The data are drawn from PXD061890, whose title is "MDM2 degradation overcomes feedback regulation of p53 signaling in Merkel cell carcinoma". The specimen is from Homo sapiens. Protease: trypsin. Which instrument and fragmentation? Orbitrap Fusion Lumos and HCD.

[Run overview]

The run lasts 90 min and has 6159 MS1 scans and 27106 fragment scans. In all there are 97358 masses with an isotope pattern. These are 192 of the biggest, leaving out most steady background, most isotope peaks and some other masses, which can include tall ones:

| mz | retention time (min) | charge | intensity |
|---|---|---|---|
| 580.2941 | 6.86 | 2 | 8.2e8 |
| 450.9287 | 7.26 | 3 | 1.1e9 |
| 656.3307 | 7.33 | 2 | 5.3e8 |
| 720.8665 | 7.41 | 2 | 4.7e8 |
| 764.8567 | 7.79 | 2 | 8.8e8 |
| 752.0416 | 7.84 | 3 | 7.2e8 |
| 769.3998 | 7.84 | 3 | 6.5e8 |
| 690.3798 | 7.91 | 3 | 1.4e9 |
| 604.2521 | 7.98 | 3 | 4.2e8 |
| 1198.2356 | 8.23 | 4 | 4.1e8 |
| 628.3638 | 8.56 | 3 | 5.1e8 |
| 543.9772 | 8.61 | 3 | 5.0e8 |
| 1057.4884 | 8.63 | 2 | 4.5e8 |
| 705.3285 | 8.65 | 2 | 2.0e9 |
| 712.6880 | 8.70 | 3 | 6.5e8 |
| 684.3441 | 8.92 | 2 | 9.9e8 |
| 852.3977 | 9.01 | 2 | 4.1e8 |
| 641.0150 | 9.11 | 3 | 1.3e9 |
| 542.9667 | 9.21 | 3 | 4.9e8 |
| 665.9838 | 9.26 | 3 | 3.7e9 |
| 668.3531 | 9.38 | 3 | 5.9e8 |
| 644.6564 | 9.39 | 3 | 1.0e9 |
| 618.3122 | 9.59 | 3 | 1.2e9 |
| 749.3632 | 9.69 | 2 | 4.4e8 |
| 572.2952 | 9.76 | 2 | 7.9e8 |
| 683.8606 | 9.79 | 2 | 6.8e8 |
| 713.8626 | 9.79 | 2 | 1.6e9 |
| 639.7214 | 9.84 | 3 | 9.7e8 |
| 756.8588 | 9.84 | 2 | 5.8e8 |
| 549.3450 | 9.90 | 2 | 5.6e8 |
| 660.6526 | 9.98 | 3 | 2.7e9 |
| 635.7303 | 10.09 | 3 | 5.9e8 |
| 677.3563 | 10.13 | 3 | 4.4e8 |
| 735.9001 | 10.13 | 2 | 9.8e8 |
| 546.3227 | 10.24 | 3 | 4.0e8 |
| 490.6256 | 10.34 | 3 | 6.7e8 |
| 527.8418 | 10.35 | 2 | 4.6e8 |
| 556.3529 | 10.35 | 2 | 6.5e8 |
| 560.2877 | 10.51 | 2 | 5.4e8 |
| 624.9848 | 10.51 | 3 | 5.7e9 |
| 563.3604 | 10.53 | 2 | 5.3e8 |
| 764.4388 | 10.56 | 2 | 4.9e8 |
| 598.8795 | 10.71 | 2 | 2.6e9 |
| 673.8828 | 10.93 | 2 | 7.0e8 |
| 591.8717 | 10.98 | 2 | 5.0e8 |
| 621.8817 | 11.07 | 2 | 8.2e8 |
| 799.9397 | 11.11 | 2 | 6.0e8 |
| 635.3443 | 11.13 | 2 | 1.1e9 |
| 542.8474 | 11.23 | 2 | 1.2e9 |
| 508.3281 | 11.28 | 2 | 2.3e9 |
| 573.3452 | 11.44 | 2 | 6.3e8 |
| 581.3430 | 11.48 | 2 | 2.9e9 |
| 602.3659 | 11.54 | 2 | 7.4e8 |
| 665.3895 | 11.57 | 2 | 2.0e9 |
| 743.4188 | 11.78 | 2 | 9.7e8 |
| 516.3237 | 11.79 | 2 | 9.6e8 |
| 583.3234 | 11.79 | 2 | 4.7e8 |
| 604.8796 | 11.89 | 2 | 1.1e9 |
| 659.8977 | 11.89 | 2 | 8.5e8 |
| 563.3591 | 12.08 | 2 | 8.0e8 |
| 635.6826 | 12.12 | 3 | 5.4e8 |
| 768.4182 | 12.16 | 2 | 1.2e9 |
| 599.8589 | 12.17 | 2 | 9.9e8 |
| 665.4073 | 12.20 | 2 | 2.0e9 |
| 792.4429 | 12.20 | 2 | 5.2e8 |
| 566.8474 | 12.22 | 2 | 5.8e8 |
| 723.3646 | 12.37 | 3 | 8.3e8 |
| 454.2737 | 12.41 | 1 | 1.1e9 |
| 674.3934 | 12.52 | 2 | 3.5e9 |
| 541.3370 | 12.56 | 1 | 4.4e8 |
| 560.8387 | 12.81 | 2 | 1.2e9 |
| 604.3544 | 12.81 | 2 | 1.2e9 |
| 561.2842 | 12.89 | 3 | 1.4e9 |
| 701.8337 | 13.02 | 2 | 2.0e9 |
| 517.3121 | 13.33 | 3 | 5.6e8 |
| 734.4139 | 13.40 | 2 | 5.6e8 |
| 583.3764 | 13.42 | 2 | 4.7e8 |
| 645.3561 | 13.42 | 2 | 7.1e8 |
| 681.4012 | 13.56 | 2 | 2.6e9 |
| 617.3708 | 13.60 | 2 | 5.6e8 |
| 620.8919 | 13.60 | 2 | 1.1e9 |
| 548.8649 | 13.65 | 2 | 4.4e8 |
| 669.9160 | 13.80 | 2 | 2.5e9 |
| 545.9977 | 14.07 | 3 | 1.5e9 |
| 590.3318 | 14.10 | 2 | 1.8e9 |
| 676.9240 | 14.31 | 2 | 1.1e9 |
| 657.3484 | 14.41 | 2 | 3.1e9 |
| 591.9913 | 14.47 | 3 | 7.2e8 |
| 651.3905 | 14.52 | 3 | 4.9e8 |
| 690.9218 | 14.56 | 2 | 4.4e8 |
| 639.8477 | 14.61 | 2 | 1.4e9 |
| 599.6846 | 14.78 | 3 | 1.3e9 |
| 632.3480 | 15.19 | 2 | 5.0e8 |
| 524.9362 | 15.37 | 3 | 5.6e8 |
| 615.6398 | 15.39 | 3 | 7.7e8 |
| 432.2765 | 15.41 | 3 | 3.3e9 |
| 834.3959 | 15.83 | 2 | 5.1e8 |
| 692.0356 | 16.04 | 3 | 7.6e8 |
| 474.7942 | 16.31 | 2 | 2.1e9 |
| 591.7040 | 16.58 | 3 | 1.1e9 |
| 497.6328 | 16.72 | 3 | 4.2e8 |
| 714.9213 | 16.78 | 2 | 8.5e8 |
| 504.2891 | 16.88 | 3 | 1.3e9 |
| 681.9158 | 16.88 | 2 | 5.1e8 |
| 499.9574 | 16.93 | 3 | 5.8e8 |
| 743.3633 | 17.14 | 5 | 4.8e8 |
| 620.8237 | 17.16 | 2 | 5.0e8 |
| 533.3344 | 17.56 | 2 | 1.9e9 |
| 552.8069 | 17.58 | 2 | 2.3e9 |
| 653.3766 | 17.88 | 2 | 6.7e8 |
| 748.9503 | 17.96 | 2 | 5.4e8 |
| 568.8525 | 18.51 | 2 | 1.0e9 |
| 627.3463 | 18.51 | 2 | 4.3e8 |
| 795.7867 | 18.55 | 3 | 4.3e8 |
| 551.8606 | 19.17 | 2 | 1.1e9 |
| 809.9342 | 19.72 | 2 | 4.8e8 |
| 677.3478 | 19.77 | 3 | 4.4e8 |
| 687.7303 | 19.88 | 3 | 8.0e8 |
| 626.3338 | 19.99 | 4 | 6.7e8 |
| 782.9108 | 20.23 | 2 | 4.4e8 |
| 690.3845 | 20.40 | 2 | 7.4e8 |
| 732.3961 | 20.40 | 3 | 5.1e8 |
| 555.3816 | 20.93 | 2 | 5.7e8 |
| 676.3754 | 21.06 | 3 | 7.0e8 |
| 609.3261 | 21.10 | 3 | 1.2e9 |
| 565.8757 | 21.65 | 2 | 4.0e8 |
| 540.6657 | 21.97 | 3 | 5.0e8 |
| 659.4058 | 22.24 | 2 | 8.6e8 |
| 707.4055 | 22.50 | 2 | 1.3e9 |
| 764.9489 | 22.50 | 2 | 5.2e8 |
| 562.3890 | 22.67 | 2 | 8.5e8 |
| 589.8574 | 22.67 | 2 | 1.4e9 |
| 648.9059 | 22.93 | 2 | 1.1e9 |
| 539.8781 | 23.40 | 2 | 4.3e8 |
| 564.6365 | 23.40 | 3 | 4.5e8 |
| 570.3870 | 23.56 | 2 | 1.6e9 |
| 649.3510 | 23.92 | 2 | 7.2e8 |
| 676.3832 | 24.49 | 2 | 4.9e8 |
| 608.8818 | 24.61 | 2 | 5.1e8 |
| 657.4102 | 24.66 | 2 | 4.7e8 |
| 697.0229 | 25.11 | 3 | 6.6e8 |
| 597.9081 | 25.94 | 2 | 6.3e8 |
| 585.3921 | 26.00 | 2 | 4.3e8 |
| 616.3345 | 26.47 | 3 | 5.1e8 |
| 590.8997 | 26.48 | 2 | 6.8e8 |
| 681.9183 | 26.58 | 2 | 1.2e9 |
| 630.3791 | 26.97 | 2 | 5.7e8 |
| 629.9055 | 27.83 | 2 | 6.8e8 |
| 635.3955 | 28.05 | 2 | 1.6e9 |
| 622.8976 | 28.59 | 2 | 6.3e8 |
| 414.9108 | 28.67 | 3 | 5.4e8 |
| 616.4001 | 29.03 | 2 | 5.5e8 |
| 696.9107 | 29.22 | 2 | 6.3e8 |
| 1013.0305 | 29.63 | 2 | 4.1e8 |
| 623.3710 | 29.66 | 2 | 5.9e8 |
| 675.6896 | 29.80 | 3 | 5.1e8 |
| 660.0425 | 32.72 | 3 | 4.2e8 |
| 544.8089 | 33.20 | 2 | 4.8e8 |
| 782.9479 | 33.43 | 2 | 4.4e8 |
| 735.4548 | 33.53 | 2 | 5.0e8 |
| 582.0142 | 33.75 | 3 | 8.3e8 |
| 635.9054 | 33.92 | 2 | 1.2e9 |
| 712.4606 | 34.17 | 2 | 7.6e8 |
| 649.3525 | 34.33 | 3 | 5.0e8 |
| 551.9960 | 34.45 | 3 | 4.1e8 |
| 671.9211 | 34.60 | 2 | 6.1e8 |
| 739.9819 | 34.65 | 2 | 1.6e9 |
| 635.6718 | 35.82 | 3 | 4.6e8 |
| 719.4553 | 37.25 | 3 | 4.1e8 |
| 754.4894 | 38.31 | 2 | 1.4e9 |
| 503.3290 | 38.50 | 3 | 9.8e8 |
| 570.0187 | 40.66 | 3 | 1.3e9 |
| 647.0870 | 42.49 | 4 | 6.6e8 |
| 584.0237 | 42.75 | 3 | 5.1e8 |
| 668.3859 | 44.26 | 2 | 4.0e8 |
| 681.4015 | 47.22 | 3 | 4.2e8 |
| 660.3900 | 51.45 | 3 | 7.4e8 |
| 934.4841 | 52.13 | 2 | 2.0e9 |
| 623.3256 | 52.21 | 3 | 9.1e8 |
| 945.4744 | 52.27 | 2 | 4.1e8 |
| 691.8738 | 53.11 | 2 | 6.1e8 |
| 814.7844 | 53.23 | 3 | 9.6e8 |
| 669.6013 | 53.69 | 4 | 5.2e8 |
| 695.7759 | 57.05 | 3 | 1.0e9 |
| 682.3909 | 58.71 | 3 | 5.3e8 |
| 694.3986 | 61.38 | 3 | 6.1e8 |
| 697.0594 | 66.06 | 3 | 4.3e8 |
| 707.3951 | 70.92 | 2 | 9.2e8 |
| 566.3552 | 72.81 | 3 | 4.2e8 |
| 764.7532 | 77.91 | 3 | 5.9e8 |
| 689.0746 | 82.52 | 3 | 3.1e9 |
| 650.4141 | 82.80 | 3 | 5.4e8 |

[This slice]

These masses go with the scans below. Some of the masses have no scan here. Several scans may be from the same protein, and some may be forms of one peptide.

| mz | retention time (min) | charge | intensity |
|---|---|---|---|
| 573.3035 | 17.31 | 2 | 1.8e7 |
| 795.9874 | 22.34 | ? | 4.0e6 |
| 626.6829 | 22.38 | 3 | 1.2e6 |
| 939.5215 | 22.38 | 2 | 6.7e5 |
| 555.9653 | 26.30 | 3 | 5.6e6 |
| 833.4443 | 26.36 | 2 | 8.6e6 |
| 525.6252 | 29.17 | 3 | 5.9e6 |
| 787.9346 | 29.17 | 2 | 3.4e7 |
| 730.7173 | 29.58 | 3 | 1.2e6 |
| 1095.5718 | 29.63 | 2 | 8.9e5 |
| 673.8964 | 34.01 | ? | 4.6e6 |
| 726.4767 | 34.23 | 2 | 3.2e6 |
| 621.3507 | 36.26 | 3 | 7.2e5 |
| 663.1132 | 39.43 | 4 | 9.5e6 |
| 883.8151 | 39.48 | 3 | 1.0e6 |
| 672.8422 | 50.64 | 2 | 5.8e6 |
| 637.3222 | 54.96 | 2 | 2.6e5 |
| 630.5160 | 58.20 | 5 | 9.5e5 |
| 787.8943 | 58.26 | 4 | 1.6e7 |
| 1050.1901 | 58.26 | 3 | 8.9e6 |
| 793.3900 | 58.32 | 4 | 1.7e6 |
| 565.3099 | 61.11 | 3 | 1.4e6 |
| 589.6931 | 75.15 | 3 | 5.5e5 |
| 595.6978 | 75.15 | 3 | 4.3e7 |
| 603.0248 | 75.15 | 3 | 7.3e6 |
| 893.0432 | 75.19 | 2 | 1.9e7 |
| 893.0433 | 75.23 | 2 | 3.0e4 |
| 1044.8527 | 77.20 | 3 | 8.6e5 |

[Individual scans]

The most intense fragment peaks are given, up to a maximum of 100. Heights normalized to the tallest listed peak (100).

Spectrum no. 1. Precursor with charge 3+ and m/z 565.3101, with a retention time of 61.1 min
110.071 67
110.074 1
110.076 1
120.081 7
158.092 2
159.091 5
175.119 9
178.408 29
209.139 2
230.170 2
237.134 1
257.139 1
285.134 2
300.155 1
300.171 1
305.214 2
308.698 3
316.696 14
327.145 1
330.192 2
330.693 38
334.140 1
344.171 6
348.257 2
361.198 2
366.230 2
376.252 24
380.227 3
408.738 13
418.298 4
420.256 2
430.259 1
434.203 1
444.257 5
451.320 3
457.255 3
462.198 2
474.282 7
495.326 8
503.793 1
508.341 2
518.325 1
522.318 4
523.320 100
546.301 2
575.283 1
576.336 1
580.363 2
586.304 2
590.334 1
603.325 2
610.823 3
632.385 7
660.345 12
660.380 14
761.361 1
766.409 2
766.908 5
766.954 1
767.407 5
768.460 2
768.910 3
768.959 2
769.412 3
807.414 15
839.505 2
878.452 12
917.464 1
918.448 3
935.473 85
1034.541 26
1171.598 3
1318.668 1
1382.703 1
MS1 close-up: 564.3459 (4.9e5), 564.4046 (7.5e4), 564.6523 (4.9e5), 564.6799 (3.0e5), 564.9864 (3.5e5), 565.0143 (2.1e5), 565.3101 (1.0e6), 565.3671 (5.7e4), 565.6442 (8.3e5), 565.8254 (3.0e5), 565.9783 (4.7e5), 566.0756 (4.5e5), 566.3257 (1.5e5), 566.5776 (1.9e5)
First choice: (tmtpro)-AFHVGAFGELWR, probability 0.99
From: snRNA-activating protein complex subunit 3 (SNAPC3, Q92966)
Identified fragments: 523.32 = b2+, 935.47 = y8+, 110.07 = imm(H), 330.69 = b3++, 1034.54 = y9+, 376.25 = b1+, 807.41 = y6+, 660.38 = b3+, 408.74 = b5++, 660.35 = y5+, 878.45 = y7+, 175.12 = y1+, 495.33 = a2+, 120.08 = imm(F), 632.39 = a3+, 474.28 = y3+, 344.17 = y2-NH3+, 159.09 = imm(W), 444.26 = b6++, 610.82 = b9++, 380.23 = b4++, 457.26 = y3-NH3+, 1171.60 = y10+, 918.45 = y8-NH3+, 209.14 = int HV-CO, 348.26 = a1+, 158.09 = y1-NH3+, 603.33 = y4+, 361.20 = y2+, 586.30 = y10++, 285.13 = int FH, 305.21 = tag ion, 546.30 = b8++, 334.14 = int FGE, 237.13 = int HV, 1318.67 = y11+, 917.46 = y8-H2O+, 257.14 = int FH-CO, 300.17 = int LW, 300.16 = int GEL

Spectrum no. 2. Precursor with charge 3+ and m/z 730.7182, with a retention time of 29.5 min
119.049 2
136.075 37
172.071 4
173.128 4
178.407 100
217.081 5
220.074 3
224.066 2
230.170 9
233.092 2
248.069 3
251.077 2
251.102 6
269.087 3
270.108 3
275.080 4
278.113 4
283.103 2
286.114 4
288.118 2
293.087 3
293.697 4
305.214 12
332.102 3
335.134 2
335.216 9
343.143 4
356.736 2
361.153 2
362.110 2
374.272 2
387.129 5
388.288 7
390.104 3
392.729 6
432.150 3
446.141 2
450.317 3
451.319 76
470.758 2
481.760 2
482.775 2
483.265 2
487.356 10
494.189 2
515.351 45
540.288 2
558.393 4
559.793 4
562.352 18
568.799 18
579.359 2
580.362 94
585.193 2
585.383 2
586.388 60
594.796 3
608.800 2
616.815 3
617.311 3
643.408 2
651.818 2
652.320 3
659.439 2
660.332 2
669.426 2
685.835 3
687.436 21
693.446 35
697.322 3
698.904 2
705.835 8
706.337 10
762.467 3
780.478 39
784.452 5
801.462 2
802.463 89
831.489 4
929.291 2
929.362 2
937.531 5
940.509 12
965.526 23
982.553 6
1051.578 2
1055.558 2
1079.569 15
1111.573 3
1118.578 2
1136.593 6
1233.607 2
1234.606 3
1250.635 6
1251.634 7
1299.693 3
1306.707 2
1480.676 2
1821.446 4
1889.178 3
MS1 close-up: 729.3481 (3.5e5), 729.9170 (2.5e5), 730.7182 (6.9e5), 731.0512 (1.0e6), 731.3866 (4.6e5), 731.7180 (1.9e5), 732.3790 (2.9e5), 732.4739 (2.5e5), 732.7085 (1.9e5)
First choice: (tmtpro)-PLATDYNGNC(cam)SLEK(tmtpro), probability 0.99
From: NADH dehydrogenase [ubiquinone] 1 alpha subcomplex subunit 10, mitochondrial (NDUFA10, O95299)
Identified fragments: 580.36 = y2+, 802.46 = b5+, 451.32 = y1+, 586.39 = b3+, 515.35 = b2+, 780.48 = y4+, 136.08 = imm(Y), 693.45 = y3+, 965.53 = b6+, 687.44 = b4+, 562.35 = y2-H2O+, 1079.57 = b7+, 940.51 = y5+, 305.21 = tag ion, 487.36 = a2+, 1251.63 = b9+ isotope, 1136.59 = b8+, 1250.64 = b9+, 937.53 = a6+, 784.45 = b5-H2O+, 217.08 = int TD, 286.11 = int NGN, 172.07 = int NG, 343.14 = int C(cam)SL-H2O, 558.39 = a3+, 278.11 = int YN, 275.08 = int NC(cam), 220.07 = int C(cam)S-CO, 685.84 = y9-H2O++, 270.11 = int ATD-H2O, 248.07 = int C(cam)S, 762.47 = y4-H2O+, 1111.57 = y7+, 332.10 = int GNC(cam), 1234.61 = b9-NH3+ isotope, 1233.61 = b9-NH3+, 362.11 = int NC(cam)S, 361.15 = int C(cam)SL, 669.43 = b4-H2O+, 335.13 = int YNG, 1051.58 = a7+, 1118.58 = b8-H2O+, 374.27 = a1+, 288.12 = int ATD, 659.44 = a4+, 1480.68 = b11-NH3+, 470.76 = y5++, 494.19 = int TDYN, 446.14 = int NGNC(cam)

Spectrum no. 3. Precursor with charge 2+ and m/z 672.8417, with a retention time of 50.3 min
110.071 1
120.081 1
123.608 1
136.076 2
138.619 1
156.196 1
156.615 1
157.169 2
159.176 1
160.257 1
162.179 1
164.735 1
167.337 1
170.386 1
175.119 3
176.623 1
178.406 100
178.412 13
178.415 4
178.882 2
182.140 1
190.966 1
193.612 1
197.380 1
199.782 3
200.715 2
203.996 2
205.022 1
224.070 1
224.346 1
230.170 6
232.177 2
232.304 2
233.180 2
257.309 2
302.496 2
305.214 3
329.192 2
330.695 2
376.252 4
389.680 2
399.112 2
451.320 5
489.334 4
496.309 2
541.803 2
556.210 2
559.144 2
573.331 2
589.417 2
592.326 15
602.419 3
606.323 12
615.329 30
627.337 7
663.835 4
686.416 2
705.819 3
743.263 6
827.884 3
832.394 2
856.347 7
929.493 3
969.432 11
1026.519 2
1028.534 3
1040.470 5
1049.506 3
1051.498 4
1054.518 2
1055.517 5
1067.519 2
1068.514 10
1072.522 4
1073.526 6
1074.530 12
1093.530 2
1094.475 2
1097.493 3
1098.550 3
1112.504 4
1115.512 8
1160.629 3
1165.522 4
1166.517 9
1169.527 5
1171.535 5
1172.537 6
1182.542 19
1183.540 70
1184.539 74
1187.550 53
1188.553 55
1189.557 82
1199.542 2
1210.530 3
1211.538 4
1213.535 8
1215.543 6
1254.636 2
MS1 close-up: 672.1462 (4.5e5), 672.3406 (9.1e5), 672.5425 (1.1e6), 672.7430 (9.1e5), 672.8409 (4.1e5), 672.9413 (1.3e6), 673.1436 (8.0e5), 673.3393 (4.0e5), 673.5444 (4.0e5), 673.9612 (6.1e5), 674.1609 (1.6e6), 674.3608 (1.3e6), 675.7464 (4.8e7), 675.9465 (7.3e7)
First choice: (tmtpro)-ALLALC(cam)GGED with a sodium ion in place of a proton (+21.982 Da); the site is not settled, probability 0.25
From: Annexin A6 (ANXA6, P08133), if the peptide is right
Identified fragments: 969.43 = y9+, 856.35 = y8+, 743.26 = y7+, 489.33 = b2+, 376.25 = b1+, 663.84 = prec-H2O++, 602.42 = b3+, 305.21 = tag ion, 559.14 = y5+, 399.11 = y4+

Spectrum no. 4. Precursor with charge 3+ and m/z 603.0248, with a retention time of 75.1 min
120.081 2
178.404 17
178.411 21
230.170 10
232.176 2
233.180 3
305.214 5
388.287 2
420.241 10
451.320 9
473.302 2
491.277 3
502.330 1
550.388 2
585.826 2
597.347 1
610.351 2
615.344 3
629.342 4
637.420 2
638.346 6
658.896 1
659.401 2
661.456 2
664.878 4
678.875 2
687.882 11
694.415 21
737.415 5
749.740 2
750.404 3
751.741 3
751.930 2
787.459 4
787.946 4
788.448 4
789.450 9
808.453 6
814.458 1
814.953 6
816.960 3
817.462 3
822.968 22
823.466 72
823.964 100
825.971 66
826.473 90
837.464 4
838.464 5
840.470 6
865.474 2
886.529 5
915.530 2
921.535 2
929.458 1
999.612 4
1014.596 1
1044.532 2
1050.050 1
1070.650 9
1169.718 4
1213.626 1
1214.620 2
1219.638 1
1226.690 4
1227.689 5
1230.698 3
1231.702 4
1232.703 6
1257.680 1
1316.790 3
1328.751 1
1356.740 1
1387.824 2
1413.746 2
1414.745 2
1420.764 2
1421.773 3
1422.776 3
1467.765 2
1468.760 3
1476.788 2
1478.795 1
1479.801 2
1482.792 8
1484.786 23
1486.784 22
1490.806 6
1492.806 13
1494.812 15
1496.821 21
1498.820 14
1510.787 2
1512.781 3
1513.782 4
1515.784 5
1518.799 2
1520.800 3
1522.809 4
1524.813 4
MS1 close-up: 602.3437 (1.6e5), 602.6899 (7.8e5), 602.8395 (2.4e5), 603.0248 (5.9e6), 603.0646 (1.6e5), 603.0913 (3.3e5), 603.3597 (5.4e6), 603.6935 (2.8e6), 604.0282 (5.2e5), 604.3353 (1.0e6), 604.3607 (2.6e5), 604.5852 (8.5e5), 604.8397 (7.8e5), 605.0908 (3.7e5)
First choice: no reliable match

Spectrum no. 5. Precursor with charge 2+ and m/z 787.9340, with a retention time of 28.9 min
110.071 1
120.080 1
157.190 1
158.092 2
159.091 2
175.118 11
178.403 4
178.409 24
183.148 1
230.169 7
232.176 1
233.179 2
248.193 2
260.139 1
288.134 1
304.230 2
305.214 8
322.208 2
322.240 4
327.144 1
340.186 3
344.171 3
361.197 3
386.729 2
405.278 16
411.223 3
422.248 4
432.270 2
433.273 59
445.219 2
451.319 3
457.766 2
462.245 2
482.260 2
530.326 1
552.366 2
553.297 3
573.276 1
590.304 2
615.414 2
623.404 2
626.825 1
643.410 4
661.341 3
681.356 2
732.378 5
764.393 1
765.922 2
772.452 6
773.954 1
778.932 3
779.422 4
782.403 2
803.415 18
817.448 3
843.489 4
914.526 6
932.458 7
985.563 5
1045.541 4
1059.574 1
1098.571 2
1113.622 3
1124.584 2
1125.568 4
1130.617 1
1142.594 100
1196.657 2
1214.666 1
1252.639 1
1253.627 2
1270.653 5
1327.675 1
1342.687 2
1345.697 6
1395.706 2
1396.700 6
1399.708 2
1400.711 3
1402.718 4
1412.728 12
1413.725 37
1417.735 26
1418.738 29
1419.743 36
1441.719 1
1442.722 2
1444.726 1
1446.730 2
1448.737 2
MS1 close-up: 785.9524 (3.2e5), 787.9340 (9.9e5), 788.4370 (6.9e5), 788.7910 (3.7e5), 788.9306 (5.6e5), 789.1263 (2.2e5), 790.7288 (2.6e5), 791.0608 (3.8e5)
First choice: (tmtpro)-QPLEAAAQTWR, probability 0.99
From: General transcription factor 3C polypeptide 5 (GTF3C5, Q9Y5Q8)
Identified fragments: 1142.59 = y10+, 433.27 = b1+, 803.42 = y7+, 405.28 = a1+, 175.12 = y1+, 305.21 = tag ion, 932.46 = y8+, 772.45 = b4+, 914.53 = b6+, 732.38 = y6+, 985.56 = b7+, 1125.57 = y10-NH3+, 779.42 = prec-NH3++, 843.49 = b5+, 1045.54 = y9+, 643.41 = b3+, 344.17 = y2-NH3+, 661.34 = y5+, 411.22 = int PLEA, 553.30 = int PLEAAA, 1113.62 = b8+, 361.20 = y2+, 778.93 = prec-H2O++, 340.19 = int PLE, 482.26 = int PLEAA, 445.22 = y3-NH3+, 1124.58 = y10-H2O+, 590.30 = y4+, 462.25 = y3+, 159.09 = imm(W), 158.09 = y1-NH3+, 615.41 = a3+, 1196.66 = b9-H2O+, 573.28 = y4-NH3+, 288.13 = int TW, 260.14 = int TW-CO, 1214.67 = b9+, 530.33 = b2+
Apparently also in the isolation window: (tmtpro)-QQQQIEAQQQLLATK(tmtpro) (3+, m/z 788.46): 451.32 = y1+, 552.37 = y2+, 623.40 = y3+, 817.45 = b4+, 1059.57 = b6+, 1130.62 = b7+

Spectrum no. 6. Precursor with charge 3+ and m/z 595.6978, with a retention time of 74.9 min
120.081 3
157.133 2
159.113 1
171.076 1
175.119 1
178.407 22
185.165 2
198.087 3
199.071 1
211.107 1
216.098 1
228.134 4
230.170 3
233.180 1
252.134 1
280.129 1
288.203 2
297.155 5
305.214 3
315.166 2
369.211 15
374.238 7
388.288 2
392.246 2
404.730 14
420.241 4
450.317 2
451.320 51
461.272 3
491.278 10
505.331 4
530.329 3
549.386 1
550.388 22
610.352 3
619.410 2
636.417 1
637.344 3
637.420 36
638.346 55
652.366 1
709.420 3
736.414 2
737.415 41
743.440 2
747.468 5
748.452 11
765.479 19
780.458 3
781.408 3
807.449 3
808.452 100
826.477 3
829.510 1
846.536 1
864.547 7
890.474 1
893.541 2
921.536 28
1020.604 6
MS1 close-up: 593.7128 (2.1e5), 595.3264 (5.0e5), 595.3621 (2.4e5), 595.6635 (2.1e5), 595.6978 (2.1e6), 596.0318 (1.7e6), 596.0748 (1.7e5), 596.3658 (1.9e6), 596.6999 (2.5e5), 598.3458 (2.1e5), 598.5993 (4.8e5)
First choice: (tmtpro)-DAFVAIVQSVK(tmtpro), probability 0.99
From: Annexin A6 (ANXA6, P08133)
Identified fragments: 808.45 = b5+, 638.35 = b3+, 451.32 = y1+, 737.42 = b4+, 637.42 = y3+, 921.54 = b6+, 550.39 = y2+, 765.48 = y4+, 748.45 = y4-NH3+, 491.28 = b2+, 864.55 = y5+, 374.24 = y4-H2O++, 1020.60 = b7+, 747.47 = y4-H2O+, 297.16 = int VQS-H2O, 228.13 = int VQ, 420.24 = b1+, 120.08 = imm(F), 610.35 = a3+, 305.21 = tag ion, 198.09 = int QS-H2O, 709.42 = a4+, 780.46 = a5+, 893.54 = a6+, 619.41 = y3-H2O+, 315.17 = int VQS, 392.25 = a1+, 216.10 = int QS, 846.54 = y5-H2O+

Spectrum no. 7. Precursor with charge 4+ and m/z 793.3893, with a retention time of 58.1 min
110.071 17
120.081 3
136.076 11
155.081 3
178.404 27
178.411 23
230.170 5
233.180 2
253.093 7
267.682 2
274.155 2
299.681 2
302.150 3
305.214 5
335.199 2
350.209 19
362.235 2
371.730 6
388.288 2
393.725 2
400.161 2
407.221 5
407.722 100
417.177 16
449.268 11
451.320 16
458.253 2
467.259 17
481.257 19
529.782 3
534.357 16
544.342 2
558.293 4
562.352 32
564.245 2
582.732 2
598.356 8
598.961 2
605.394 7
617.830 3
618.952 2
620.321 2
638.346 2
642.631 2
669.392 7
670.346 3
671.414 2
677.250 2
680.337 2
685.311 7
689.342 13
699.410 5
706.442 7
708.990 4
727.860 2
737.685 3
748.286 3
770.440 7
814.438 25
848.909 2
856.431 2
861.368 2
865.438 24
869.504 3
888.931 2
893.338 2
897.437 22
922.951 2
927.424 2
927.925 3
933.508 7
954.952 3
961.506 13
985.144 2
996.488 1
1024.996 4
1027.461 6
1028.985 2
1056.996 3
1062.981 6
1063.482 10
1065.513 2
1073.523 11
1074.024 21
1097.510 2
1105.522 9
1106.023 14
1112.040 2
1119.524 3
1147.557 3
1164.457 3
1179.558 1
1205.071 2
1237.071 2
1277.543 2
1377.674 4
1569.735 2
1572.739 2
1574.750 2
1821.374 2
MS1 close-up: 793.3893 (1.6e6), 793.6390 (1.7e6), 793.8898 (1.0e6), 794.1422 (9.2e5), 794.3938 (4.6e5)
First choice: (tmtpro)-GSIHDFPGFDPNQDAEALYTAM(ox)K(tmtpro) with a sodium ion in place of a proton (+21.982 Da); the site is not settled, probability 0.90
From: Annexin A6 (ANXA6, P08133)
Identified fragments: 407.72 = b5++, 562.35 = b3+, 814.44 = b5+, 865.44 = y13-CH4SO++, 897.44 = y13++, 1074.02 = y17-CH4SO++ isotope, 350.21 = b4++, 481.26 = b6++, 110.07 = imm(H), 467.26 = y5++, 417.18 = int DFPG, 451.32 = y1+, 534.36 = a3+, 1106.02 = y17++ isotope, 961.51 = b6+, 689.34 = b10++, 449.27 = b2+, 136.08 = imm(Y), 1073.52 = y17-CH4SO++, 1063.48 = b17++ isotope, 1105.52 = y17++, 598.36 = y2+, 605.39 = y3-CH4SO+, 933.51 = y5+, 669.39 = y3+, 770.44 = y4+, 253.09 = int HD, 706.44 = y4-CH4SO+, 1027.46 = b16++, 1062.98 = b17++, 699.41 = b4+, 305.21 = tag ion, 1377.67 = b10+, 1025.00 = y16-CH4SO++, 558.29 = b8++, 1119.52 = b18++, 869.50 = y5-CH4SO+, 954.95 = y14++, 927.93 = b14++ isotope, 120.08 = imm(F), 155.08 = int PG, 1057.00 = y16++, 302.15 = int FPG, 529.78 = b7++, 677.25 = int PNQD(na)AE, 922.95 = y14-CH4SO++, 299.68 = y2++, 458.25 = y5-H2O++, 671.41 = a4+, 267.68 = y2-CH4SO++, 927.42 = b14++, 544.34 = b3-H2O+, 727.86 = y10++, 888.93 = y13-NH3++, 848.91 = y12++, 400.16 = int HDF, 335.20 = y3++, 362.24 = b1+, 680.34 = b10-H2O++

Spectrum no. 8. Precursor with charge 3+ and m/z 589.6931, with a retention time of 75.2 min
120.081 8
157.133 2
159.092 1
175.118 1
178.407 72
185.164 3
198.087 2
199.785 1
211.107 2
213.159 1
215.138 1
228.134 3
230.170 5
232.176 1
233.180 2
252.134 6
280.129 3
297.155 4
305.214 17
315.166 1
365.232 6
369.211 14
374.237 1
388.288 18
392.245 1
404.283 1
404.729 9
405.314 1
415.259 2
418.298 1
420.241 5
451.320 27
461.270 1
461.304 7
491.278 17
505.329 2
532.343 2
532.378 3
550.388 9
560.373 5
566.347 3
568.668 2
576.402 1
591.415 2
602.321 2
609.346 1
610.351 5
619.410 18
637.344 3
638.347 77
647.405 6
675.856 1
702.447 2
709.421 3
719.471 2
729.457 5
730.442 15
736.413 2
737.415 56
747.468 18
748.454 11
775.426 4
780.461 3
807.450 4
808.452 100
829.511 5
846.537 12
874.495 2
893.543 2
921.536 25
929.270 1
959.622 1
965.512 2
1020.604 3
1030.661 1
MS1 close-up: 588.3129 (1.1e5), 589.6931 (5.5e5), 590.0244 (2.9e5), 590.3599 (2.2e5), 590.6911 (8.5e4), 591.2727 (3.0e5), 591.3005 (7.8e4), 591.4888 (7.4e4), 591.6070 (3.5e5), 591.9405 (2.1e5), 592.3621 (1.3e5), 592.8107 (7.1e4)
Compared with scan 6, this peptide measures about 18.01 Da lighter. Shared peaks include scan 6's b2+, b3+, b4+, b5+, b6+, b7+, y1+ and y2+. Moved by the same mass: scan 6's y3+ to 619.41, y4+ to 747.47, y5+ to 846.54.
First choice: (tmtpro)-DAFVAIVQS(-h2o)VK(tmtpro), probability 0.90
From: Annexin A6 (ANXA6, P08133)
Identified fragments: 808.45 = b5+, 638.35 = b3+, 737.42 = b4+, 451.32 = y1+, 921.54 = b6+, 747.47 = y4+, 619.41 = y3+, 491.28 = b2+, 305.21 = tag ion, 730.44 = y4-NH3+, 846.54 = y5+, 550.39 = y2+, 120.08 = imm(F), 365.23 = y4-H2O++, 420.24 = b1+, 610.35 = a3+, 729.46 = y4-H2O+, 829.51 = y5-NH3+, 297.16 = int VQS(-h2o), 1020.60 = b7+, 185.16 = int IV-CO, 228.13 = int VQ, 532.38 = y2-H2O+, 780.46 = a5+, 709.42 = a4+, 893.54 = a6+, 415.26 = y5-NH3++, 198.09 = int QS(-h2o), 959.62 = y6+, 392.25 = a1+, 1030.66 = y7+, 374.24 = y4++, 213.16 = int IV

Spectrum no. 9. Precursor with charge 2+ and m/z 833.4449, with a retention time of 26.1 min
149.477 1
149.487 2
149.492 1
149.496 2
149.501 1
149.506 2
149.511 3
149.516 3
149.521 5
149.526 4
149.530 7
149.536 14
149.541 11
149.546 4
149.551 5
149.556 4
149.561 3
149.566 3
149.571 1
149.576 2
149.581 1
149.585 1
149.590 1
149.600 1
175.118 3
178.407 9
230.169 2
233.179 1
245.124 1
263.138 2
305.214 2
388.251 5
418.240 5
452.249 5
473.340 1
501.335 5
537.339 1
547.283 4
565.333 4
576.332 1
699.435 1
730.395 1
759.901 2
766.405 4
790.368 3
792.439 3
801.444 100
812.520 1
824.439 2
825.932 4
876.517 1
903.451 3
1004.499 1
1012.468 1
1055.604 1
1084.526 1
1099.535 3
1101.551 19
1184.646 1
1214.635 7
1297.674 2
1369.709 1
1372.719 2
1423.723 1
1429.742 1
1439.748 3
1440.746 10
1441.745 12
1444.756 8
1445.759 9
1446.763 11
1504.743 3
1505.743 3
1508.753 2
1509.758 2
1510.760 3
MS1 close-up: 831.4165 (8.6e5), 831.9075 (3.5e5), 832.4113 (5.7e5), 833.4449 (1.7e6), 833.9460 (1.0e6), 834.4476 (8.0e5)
First choice: (tmtpro)-M(ox)LPTLGGEEGVSR, probability 0.99
From: General transcription factor 3C polypeptide 5 (GTF3C5, Q9Y5Q8)
Identified fragments: 801.44 = prec-CH4SO++, 1101.55 = y11+, 1214.64 = y12+, 452.25 = b1+, 501.34 = b2-CH4SO+, 418.24 = y4+, 565.33 = b2+, 547.28 = y5+, 790.37 = y8+, 903.45 = y9+, 175.12 = y1+, 305.21 = tag ion, 824.44 = prec-H2O++, 537.34 = a2+, 245.12 = y2-NH3+, 812.52 = b5-CH4SO+, 876.52 = b5+, 1055.60 = b8-CH4SO+, 699.44 = b4-CH4SO+, 1004.50 = y10+, 1084.53 = y11-NH3+, 1184.65 = b9-CH4SO+

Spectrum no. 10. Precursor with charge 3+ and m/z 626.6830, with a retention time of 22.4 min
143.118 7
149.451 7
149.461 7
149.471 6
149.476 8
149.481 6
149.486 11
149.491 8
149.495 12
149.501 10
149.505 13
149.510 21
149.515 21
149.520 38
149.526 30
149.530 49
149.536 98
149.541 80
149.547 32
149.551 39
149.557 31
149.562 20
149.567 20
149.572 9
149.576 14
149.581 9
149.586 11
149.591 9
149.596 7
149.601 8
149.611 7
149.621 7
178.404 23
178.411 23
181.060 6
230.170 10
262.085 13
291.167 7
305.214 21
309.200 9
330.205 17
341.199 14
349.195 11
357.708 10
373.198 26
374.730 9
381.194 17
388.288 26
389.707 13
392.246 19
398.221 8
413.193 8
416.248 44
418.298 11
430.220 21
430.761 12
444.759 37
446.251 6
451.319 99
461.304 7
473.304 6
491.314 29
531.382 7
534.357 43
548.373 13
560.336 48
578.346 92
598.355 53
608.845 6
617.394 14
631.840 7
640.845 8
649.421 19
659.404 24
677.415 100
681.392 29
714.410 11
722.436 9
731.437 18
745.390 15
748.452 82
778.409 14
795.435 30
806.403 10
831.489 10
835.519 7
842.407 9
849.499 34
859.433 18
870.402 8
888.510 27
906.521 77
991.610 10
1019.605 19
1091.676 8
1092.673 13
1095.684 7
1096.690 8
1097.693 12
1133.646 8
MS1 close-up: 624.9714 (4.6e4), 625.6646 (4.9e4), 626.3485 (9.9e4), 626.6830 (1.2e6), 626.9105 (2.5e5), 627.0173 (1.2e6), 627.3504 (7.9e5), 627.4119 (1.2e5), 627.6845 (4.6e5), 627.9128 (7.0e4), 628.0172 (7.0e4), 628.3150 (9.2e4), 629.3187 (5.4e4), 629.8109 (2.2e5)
First choice: (tmtpro)-SVSVATGLNM(ox)M(ox)K(tmtpro), probability 0.99
From: BAR/IMD domain-containing adapter protein 2-like 1 (BAIAP2L1, Q9UHR4)
Identified fragments: 677.42 = b4+, 451.32 = y1+, 578.35 = b3+, 748.45 = b5+, 906.52 = b7+, 598.36 = y2+, 560.34 = b3-H2O+, 534.36 = y2-CH4SO+, 849.50 = b6+, 795.44 = y4-CH4SO+, 491.31 = b2+, 681.39 = y3-CH4SO+, 888.51 = b7-H2O+, 373.20 = y3++, 659.40 = b4-H2O+, 430.22 = y4++, 305.21 = tag ion, 649.42 = a4+, 392.25 = b1+, 1019.61 = b8+, 859.43 = y4+, 745.39 = y3+, 341.20 = y3-CH4SO++, 991.61 = a8+, 831.49 = b6-H2O+, 842.41 = y4-NH3+, 1133.65 = b9+, 398.22 = y4-CH4SO++, 291.17 = y2-NH3++, 473.30 = b2-H2O+

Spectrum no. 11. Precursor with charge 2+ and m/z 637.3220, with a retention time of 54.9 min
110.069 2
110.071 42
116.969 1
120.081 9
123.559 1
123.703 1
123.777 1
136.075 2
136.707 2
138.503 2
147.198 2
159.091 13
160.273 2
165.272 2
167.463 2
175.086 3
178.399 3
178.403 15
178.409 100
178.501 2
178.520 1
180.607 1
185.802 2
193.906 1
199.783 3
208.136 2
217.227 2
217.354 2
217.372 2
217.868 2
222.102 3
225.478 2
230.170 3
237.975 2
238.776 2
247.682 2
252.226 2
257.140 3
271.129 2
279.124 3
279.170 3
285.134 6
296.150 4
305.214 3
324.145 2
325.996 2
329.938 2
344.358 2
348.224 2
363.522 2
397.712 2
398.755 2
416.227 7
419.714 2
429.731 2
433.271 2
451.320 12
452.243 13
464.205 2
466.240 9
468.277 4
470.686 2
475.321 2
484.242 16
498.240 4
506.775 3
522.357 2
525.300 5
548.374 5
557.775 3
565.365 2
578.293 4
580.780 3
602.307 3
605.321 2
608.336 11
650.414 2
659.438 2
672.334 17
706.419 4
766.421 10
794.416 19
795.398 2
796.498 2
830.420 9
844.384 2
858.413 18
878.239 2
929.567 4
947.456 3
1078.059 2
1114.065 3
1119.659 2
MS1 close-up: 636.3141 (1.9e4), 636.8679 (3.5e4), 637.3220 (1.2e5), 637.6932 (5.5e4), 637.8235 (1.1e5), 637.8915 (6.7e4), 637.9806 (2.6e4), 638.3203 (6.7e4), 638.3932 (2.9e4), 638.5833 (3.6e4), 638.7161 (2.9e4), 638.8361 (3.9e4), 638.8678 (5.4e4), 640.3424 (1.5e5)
First choice: (tmtpro)-YGM(ox)WHFL, probability 0.95
From: NADH dehydrogenase [ubiquinone] 1 alpha subcomplex subunit 10, mitochondrial (NDUFA10, O95299)
Identified fragments: 110.07 = imm(H), 794.42 = b4-CH4SO+, 858.41 = b4+, 672.33 = b3+, 159.09 = imm(W), 608.34 = b3-CH4SO+, 830.42 = a4+, 120.08 = imm(F), 416.23 = y3+, 525.30 = b2+, 498.24 = b5++, 468.28 = b1+, 279.17 = y2+, 305.21 = tag ion, 602.31 = y4+, 605.32 = prec-CH4SO++, 136.08 = imm(Y)

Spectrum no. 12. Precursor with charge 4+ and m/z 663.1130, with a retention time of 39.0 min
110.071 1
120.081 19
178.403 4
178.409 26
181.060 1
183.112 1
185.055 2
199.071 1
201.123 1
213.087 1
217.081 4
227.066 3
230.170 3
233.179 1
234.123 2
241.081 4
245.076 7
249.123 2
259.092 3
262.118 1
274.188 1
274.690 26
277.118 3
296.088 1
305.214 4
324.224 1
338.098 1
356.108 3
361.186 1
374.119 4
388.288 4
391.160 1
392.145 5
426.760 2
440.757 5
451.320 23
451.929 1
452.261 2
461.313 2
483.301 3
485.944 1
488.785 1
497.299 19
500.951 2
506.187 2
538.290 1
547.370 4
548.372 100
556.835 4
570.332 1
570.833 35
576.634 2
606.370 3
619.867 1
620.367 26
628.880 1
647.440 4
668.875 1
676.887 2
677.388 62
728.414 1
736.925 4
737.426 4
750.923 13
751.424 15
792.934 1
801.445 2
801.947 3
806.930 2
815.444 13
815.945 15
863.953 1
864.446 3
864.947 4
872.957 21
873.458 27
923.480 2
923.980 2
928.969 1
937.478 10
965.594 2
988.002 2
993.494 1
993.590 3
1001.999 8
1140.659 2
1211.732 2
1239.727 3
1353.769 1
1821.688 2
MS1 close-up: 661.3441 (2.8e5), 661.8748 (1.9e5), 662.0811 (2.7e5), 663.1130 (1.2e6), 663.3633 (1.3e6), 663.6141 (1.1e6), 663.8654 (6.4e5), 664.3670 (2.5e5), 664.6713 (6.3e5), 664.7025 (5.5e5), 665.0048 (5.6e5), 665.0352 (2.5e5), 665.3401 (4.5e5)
First choice: (tmtpro)-RPHNAIFVNFEDEEVPK(tmtpro), probability 0.99
From: General transcription factor 3C polypeptide 5 (GTF3C5, Q9Y5Q8)
Identified fragments: 548.37 = y2+, 677.39 = b9++, 570.83 = b7++, 873.46 = b12++ isotope, 274.69 = y2++, 620.37 = b8++, 451.32 = y1+, 872.96 = b12++, 120.08 = imm(F), 497.30 = b6++, 751.42 = b10++ isotope, 815.95 = b11++ isotope, 815.44 = b11++, 750.92 = b10++, 937.48 = b13++, 1002.00 = b14++, 245.08 = int ED, 440.76 = b5++, 392.15 = int FED, 241.08 = int EE-H2O, 305.21 = tag ion, 374.12 = int EDE, 217.08 = int ED-CO, 864.95 = b12-NH3++ isotope, 647.44 = y3+, 993.59 = b6+, 356.11 = int EDE-H2O, 277.12 = int FE, 259.09 = int EE, 864.45 = b12-NH3++, 227.07 = int ED-H2O, 1239.73 = b8+, 234.12 = int NF-CO, 806.93 = b11-NH3++, 249.12 = int FE-CO, 506.19 = int NFED, 1211.73 = a8+, 965.59 = a6+, 452.26 = b9+++ isotope, 1140.66 = b7+, 461.31 = b1+, 500.95 = b10+++, 1353.77 = b9+, 928.97 = b13-NH3++, 391.16 = int NFE, 993.49 = b14-NH3++, 361.19 = int FVN, 262.12 = int NF, 668.88 = b9-NH3++, 110.07 = imm(H), 863.95 = b12-H2O++, 488.79 = b6-NH3++, 324.22 = y3++, 451.93 = b9+++

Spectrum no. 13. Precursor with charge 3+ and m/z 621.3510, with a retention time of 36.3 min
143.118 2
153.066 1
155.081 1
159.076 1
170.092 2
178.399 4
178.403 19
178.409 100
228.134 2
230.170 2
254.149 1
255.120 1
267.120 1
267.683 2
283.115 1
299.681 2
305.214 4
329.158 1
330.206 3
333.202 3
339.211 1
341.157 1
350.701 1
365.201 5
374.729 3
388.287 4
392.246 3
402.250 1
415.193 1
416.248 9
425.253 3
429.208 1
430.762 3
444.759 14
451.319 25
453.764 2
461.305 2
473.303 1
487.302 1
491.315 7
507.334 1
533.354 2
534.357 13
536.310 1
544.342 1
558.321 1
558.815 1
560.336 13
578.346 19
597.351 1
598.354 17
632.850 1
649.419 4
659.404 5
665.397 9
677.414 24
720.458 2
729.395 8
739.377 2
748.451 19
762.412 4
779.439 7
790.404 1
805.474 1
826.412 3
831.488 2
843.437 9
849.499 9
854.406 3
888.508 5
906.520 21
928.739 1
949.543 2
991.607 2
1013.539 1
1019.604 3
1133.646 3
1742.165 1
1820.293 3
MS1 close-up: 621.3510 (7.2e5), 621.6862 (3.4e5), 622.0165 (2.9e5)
Relative to scan 10, the neutral mass is about 16.00 Da lighter. Shared peaks include scan 10's b4+, b5+, b6+, b7+, b8+, b9+, y1+ and y2+. Moved by the same mass, divided by the ion's charge: scan 10's y3+ to 729.40, y3++ to 365.20, y4+ to 843.44.
First choice: (tmtpro)-SVSVATGLNMM(ox)K(tmtpro), probability 0.99
From: BAR/IMD domain-containing adapter protein 2-like 1 (BAIAP2L1, Q9UHR4)
Identified fragments: 451.32 = y1+, 677.41 = b4+, 906.52 = b7+, 748.45 = b5+, 578.35 = b3+, 598.35 = y2+, 560.34 = b3-H2O+, 534.36 = y2-CH4SO+, 665.40 = y3-CH4SO+, 849.50 = b6+, 843.44 = y4+, 729.40 = y3+, 779.44 = y4-CH4SO+, 491.32 = b2+, 659.40 = b4-H2O+, 888.51 = b7-H2O+, 365.20 = y3++, 305.21 = tag ion, 649.42 = a4+, 392.25 = b1+, 826.41 = y4-NH3+, 1019.60 = b8+, 333.20 = y3-CH4SO++, 1133.65 = b9+, 228.13 = int LN, 991.61 = a8+, 267.68 = y2-CH4SO++, 949.54 = y6-CH4SO+, 720.46 = a5+, 831.49 = b6-H2O+, 299.68 = y2++, 473.30 = b2-H2O+, 1013.54 = y6+, 159.08 = int TG

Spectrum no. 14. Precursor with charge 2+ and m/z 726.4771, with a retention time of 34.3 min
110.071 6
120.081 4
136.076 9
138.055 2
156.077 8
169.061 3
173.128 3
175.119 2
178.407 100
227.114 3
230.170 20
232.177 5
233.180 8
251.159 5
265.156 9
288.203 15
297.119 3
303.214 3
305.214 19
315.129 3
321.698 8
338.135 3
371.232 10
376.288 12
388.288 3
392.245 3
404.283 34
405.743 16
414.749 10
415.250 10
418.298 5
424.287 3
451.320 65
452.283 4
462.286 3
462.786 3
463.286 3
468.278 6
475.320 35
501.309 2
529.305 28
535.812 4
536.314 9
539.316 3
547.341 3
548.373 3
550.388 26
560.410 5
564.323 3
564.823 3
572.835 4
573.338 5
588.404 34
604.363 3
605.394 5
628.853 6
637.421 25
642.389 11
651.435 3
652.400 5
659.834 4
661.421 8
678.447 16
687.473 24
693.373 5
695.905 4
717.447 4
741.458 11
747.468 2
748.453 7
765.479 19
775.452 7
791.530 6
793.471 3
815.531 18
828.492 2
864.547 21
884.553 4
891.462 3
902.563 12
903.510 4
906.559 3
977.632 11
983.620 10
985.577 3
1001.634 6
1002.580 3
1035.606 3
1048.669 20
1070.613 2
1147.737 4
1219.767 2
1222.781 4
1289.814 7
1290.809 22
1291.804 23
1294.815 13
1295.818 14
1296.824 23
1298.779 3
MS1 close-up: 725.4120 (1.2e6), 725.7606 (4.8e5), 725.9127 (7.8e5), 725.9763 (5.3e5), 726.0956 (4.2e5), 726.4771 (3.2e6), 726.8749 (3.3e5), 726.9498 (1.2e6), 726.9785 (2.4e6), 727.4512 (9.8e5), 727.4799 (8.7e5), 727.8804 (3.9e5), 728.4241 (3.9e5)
Compared with scan 6, this peptide measures about 333.13 Da lighter. The peaks in common include scan 6's y1+, y2+, y3+, y4+ and y5+. Moved by the same mass: scan 6's b4+ to 404.28 (b1+ here), b5+ to 475.32 (b2+ here), b6+ to 588.40 (b3+ here), b7+ to 687.47 (b4+ here).
First choice: (tmtpro)-VAIVQSVK(tmtpro), probability 0.99
From: Annexin A6 (ANXA6, P08133)
Identified fragments: 451.32 = y1+, 475.32 = b2+, 404.28 = b1+, 588.40 = b3+, 550.39 = y2+, 637.42 = y3+, 687.47 = b4+, 864.55 = y5+, 1048.67 = y7+, 305.21 = tag ion, 765.48 = y4+, 815.53 = b5+, 376.29 = a1+, 902.56 = b6+, 977.63 = y6+, 983.62 = b7-H2O+, 748.45 = y4-NH3+, 1001.63 = b7+, 560.41 = a3+, 884.55 = b6-H2O+, 747.47 = y4-H2O+

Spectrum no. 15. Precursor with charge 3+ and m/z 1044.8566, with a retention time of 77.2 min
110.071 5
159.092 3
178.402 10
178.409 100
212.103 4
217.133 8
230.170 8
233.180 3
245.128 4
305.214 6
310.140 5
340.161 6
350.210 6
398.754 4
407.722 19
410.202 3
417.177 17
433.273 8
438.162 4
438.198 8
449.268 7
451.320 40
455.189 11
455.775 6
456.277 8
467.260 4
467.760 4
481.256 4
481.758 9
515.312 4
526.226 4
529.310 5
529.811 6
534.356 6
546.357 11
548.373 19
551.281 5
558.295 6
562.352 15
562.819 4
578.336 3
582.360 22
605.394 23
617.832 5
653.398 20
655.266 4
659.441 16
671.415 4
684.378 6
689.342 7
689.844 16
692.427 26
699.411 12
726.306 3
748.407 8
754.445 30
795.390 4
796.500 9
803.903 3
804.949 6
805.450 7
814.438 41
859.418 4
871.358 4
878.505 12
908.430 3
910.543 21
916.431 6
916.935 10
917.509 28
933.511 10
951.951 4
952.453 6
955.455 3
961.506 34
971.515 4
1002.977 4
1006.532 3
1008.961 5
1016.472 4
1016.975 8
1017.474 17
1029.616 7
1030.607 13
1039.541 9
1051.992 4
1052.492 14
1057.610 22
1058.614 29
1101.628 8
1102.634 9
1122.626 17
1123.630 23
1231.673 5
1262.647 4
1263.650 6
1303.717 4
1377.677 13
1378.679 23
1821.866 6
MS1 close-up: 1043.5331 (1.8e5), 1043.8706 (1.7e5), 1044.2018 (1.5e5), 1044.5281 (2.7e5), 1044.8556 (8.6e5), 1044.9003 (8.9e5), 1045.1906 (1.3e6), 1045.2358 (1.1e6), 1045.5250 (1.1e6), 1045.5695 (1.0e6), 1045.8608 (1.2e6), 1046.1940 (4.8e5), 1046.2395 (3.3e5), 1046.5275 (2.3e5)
Against scan 7, this peptide measures about 37.98 Da lighter. Recurring here: that scan's b5+, b5++, b6+, b6++, b8++, b10+, b10++ and y1+.
First choice: (tmtpro)-GSIHDFPGFDPNQDAEALYTAMK(tmtpro), probability 0.99
From: Annexin A6 (ANXA6, P08133)
Identified fragments: 814.44 = b5+, 451.32 = y1+, 961.51 = b6+, 754.45 = y4+, 917.51 = y5+, 582.36 = y2+, 653.40 = y3+, 407.72 = b5++, 417.18 = int DFPG, 1017.47 = b16++ 2nd isotope, 562.35 = b3+, 1377.68 = b10+, 699.41 = b4+, 455.19 = int DPNQ, 933.51 = a6+, 916.94 = b14++ isotope, 1102.63 = y7+ isotope, 1016.98 = b16++ isotope, 1101.63 = y7+, 449.27 = b2+, 689.34 = b10++, 916.43 = b14++, 952.45 = b15++ isotope, 534.36 = a3+, 558.30 = b8++, 340.16 = int PNQ, 350.21 = b4++, 1263.65 = b9+ isotope, 305.21 = tag ion, 110.07 = imm(H), 655.27 = int PNQDAE, 1016.47 = b16++, 951.95 = b15++, 1051.99 = b17++, 671.42 = a4+, 1262.65 = b9+, 481.26 = b6++, 526.23 = int PNQDA
Apparently also in the isolation window: (tmtpro)-QLLHNFPPDQLTSSGAPFWSGPK(tmtpro) (3+, m/z 1044.90): 546.36 = b2+, 548.37 = y2+, 605.39 = y3+, 659.44 = b3+, 692.43 = y4+, 796.50 = b4+, 878.51 = y5+, 910.54 = b5+, 1057.61 = b6+, 1122.63 = y7+

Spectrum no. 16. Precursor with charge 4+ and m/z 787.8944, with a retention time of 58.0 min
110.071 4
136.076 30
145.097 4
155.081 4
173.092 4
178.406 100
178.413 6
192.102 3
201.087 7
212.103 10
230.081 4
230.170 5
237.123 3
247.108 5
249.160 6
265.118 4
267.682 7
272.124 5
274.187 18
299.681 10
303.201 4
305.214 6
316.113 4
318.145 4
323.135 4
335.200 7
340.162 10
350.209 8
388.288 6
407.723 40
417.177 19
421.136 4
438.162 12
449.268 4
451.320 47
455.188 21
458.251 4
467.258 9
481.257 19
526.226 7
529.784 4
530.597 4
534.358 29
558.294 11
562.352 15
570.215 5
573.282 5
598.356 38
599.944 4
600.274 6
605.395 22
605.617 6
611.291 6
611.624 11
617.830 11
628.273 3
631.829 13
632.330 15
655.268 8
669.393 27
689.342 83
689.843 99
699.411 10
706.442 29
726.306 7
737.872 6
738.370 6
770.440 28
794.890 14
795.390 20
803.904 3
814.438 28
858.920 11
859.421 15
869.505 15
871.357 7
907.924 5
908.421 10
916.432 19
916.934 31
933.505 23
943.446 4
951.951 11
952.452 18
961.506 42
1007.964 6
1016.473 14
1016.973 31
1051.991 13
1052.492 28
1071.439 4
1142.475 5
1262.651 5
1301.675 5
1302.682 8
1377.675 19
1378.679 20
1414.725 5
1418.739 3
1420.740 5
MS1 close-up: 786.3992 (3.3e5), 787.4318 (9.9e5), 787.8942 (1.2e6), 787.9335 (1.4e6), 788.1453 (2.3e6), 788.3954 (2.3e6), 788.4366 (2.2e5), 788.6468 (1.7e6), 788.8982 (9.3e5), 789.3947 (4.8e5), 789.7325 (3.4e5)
Relative to scan 15, this peptide measures about 16.00 Da heavier. The peaks in common include scan 15's b9+, b10+, b10++, b14++, b15++, b16++, b17++ and y1+. Shifted by that mass: scan 15's y2+ to 598.36, y3+ to 669.39, y4+ to 770.44, y5+ to 933.51.
First choice: (tmtpro)-GSIHDFPGFDPNQDAEALYTAM(ox)K(tmtpro), probability 0.99
From: Annexin A6 (ANXA6, P08133)
Identified fragments: 689.84 = b10++ isotope, 689.34 = b10++, 451.32 = y1+, 961.51 = b6+, 407.72 = b5++, 598.36 = y2+, 916.93 = b14++ isotope, 1016.97 = b16++ isotope, 136.08 = imm(Y), 706.44 = y4-CH4SO+, 534.36 = a3+, 1052.49 = b17++ isotope, 814.44 = b5+, 770.44 = y4+, 669.39 = y3+, 933.51 = y5+, 605.40 = y3-CH4SO+, 455.19 = int DPNQ, 1378.68 = b10+ isotope, 795.39 = b12++ isotope, 1377.68 = b10+, 481.26 = b6++, 916.43 = b14++, 417.18 = int DFPG, 952.45 = b15++ isotope, 562.35 = b3+, 859.42 = b13++ isotope, 632.33 = b9++ isotope, 869.51 = y5-CH4SO+, 1016.47 = b16++, 794.89 = b12++, 631.83 = b9++, 1051.99 = b17++, 558.29 = b8++, 951.95 = b15++, 858.92 = b13++, 212.10 = int PN, 908.42 = b14-NH3++ isotope, 299.68 = y2++, 340.16 = int PNQ, 699.41 = b4+, 467.26 = y5++, 350.21 = b4++, 655.27 = int PNQDAE, 526.23 = int PNQDA, 267.68 = y2-CH4SO++, 201.09 = int AE, 335.20 = y3++, 738.37 = b11++ isotope, 1007.96 = b16-NH3++, 737.87 = b11++, 305.21 = tag ion, 1262.65 = b9+, 1414.73 = y10-H2O+, 907.92 = b14-NH3++, 247.11 = int YT-H2O, 272.12 = int AEA, 145.10 = int TA-CO, 449.27 = b2+, 265.12 = int YT, 303.20 = y3-CH4SO++, 173.09 = int TA, 458.25 = y5-H2O++, 110.07 = imm(H), 529.78 = b7++, 155.08 = int PG, 316.11 = int DAE, 943.45 = b15-NH3++, 237.12 = int YT-CO, 628.27 = int PGFDPN

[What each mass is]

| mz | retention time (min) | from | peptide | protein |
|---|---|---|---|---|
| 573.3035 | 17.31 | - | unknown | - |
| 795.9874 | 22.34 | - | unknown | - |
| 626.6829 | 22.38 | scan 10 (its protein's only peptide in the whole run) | (tmtpro)-SVSVATGLNM(ox)M(ox)K(tmtpro) | BAIAP2L1 (rests on one peptide) |
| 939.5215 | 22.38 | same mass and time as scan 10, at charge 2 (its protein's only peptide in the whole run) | (tmtpro)-SVSVATGLNM(ox)M(ox)K(tmtpro) | BAIAP2L1 (rests on one peptide) |
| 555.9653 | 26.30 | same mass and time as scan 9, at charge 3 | (tmtpro)-M(ox)LPTLGGEEGVSR | GTF3C5 |
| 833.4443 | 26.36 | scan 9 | (tmtpro)-M(ox)LPTLGGEEGVSR | GTF3C5 |
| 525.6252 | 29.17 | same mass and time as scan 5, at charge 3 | (tmtpro)-QPLEAAAQTWR | GTF3C5 |
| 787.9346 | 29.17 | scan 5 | (tmtpro)-QPLEAAAQTWR | GTF3C5 |
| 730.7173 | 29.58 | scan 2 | (tmtpro)-PLATDYNGNC(cam)SLEK(tmtpro) | NDUFA10 |
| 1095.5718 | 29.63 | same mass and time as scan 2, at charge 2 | (tmtpro)-PLATDYNGNC(cam)SLEK(tmtpro) | NDUFA10 |
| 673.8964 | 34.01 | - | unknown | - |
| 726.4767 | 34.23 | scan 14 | (tmtpro)-VAIVQSVK(tmtpro) | ANXA6 |
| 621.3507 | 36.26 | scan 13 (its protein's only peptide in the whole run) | (tmtpro)-SVSVATGLNMM(ox)K(tmtpro) | BAIAP2L1 (rests on one peptide) |
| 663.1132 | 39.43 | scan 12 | (tmtpro)-RPHNAIFVNFEDEEVPK(tmtpro) | GTF3C5 |
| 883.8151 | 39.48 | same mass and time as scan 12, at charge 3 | (tmtpro)-RPHNAIFVNFEDEEVPK(tmtpro) | GTF3C5 |
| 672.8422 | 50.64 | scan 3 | (tmtpro)-ALLALC(cam)GGED plus a sodium ion in place of a proton (+21.982 Da), site not determined (only a guess) | ANXA6, if the peptide is right |
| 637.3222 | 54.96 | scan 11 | (tmtpro)-YGM(ox)WHFL | NDUFA10 |
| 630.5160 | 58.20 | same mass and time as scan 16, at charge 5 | (tmtpro)-GSIHDFPGFDPNQDAEALYTAM(ox)K(tmtpro) | ANXA6 |
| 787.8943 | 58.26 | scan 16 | (tmtpro)-GSIHDFPGFDPNQDAEALYTAM(ox)K(tmtpro) | ANXA6 |
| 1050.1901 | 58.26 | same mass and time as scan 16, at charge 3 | (tmtpro)-GSIHDFPGFDPNQDAEALYTAM(ox)K(tmtpro) | ANXA6 |
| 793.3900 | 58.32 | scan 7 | (tmtpro)-GSIHDFPGFDPNQDAEALYTAM(ox)K(tmtpro) with a sodium ion in place of a proton (+21.982 Da); the site is not settled | ANXA6 |
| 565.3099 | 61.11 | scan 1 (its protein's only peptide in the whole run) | (tmtpro)-AFHVGAFGELWR | SNAPC3 (rests on one peptide) |
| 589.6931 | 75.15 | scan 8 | (tmtpro)-DAFVAIVQS(-h2o)VK(tmtpro) | ANXA6 |
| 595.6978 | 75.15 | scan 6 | (tmtpro)-DAFVAIVQSVK(tmtpro) | ANXA6 |
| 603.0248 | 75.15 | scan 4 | unknown | - |
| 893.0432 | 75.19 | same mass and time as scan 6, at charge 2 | (tmtpro)-DAFVAIVQSVK(tmtpro) | ANXA6 |
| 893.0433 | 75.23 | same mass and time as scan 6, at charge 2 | (tmtpro)-DAFVAIVQSVK(tmtpro) | ANXA6 |
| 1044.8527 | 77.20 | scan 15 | (tmtpro)-GSIHDFPGFDPNQDAEALYTAMK(tmtpro) | ANXA6 |

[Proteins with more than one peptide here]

- Scans 2 and 11: 2 peptides of NADH dehydrogenase [ubiquinone] 1 alpha subcomplex subunit 10, mitochondrial (NDUFA10, O95299). These scans cover residues 38-44 and 103-116 of its 355 residues.
- Scans 5, 9 and 12: 3 peptides of General transcription factor 3C polypeptide 5 (GTF3C5, Q9Y5Q8). These scans cover residues 39-51 and 212-239 of its 519 residues.
- Scans 6, 7, 8, 14, 15 and 16: 3 peptides of Annexin A6 (ANXA6, P08133). These scans cover residues 12-34 and 588-598 of its 673 residues. Scan 3 may belong here too.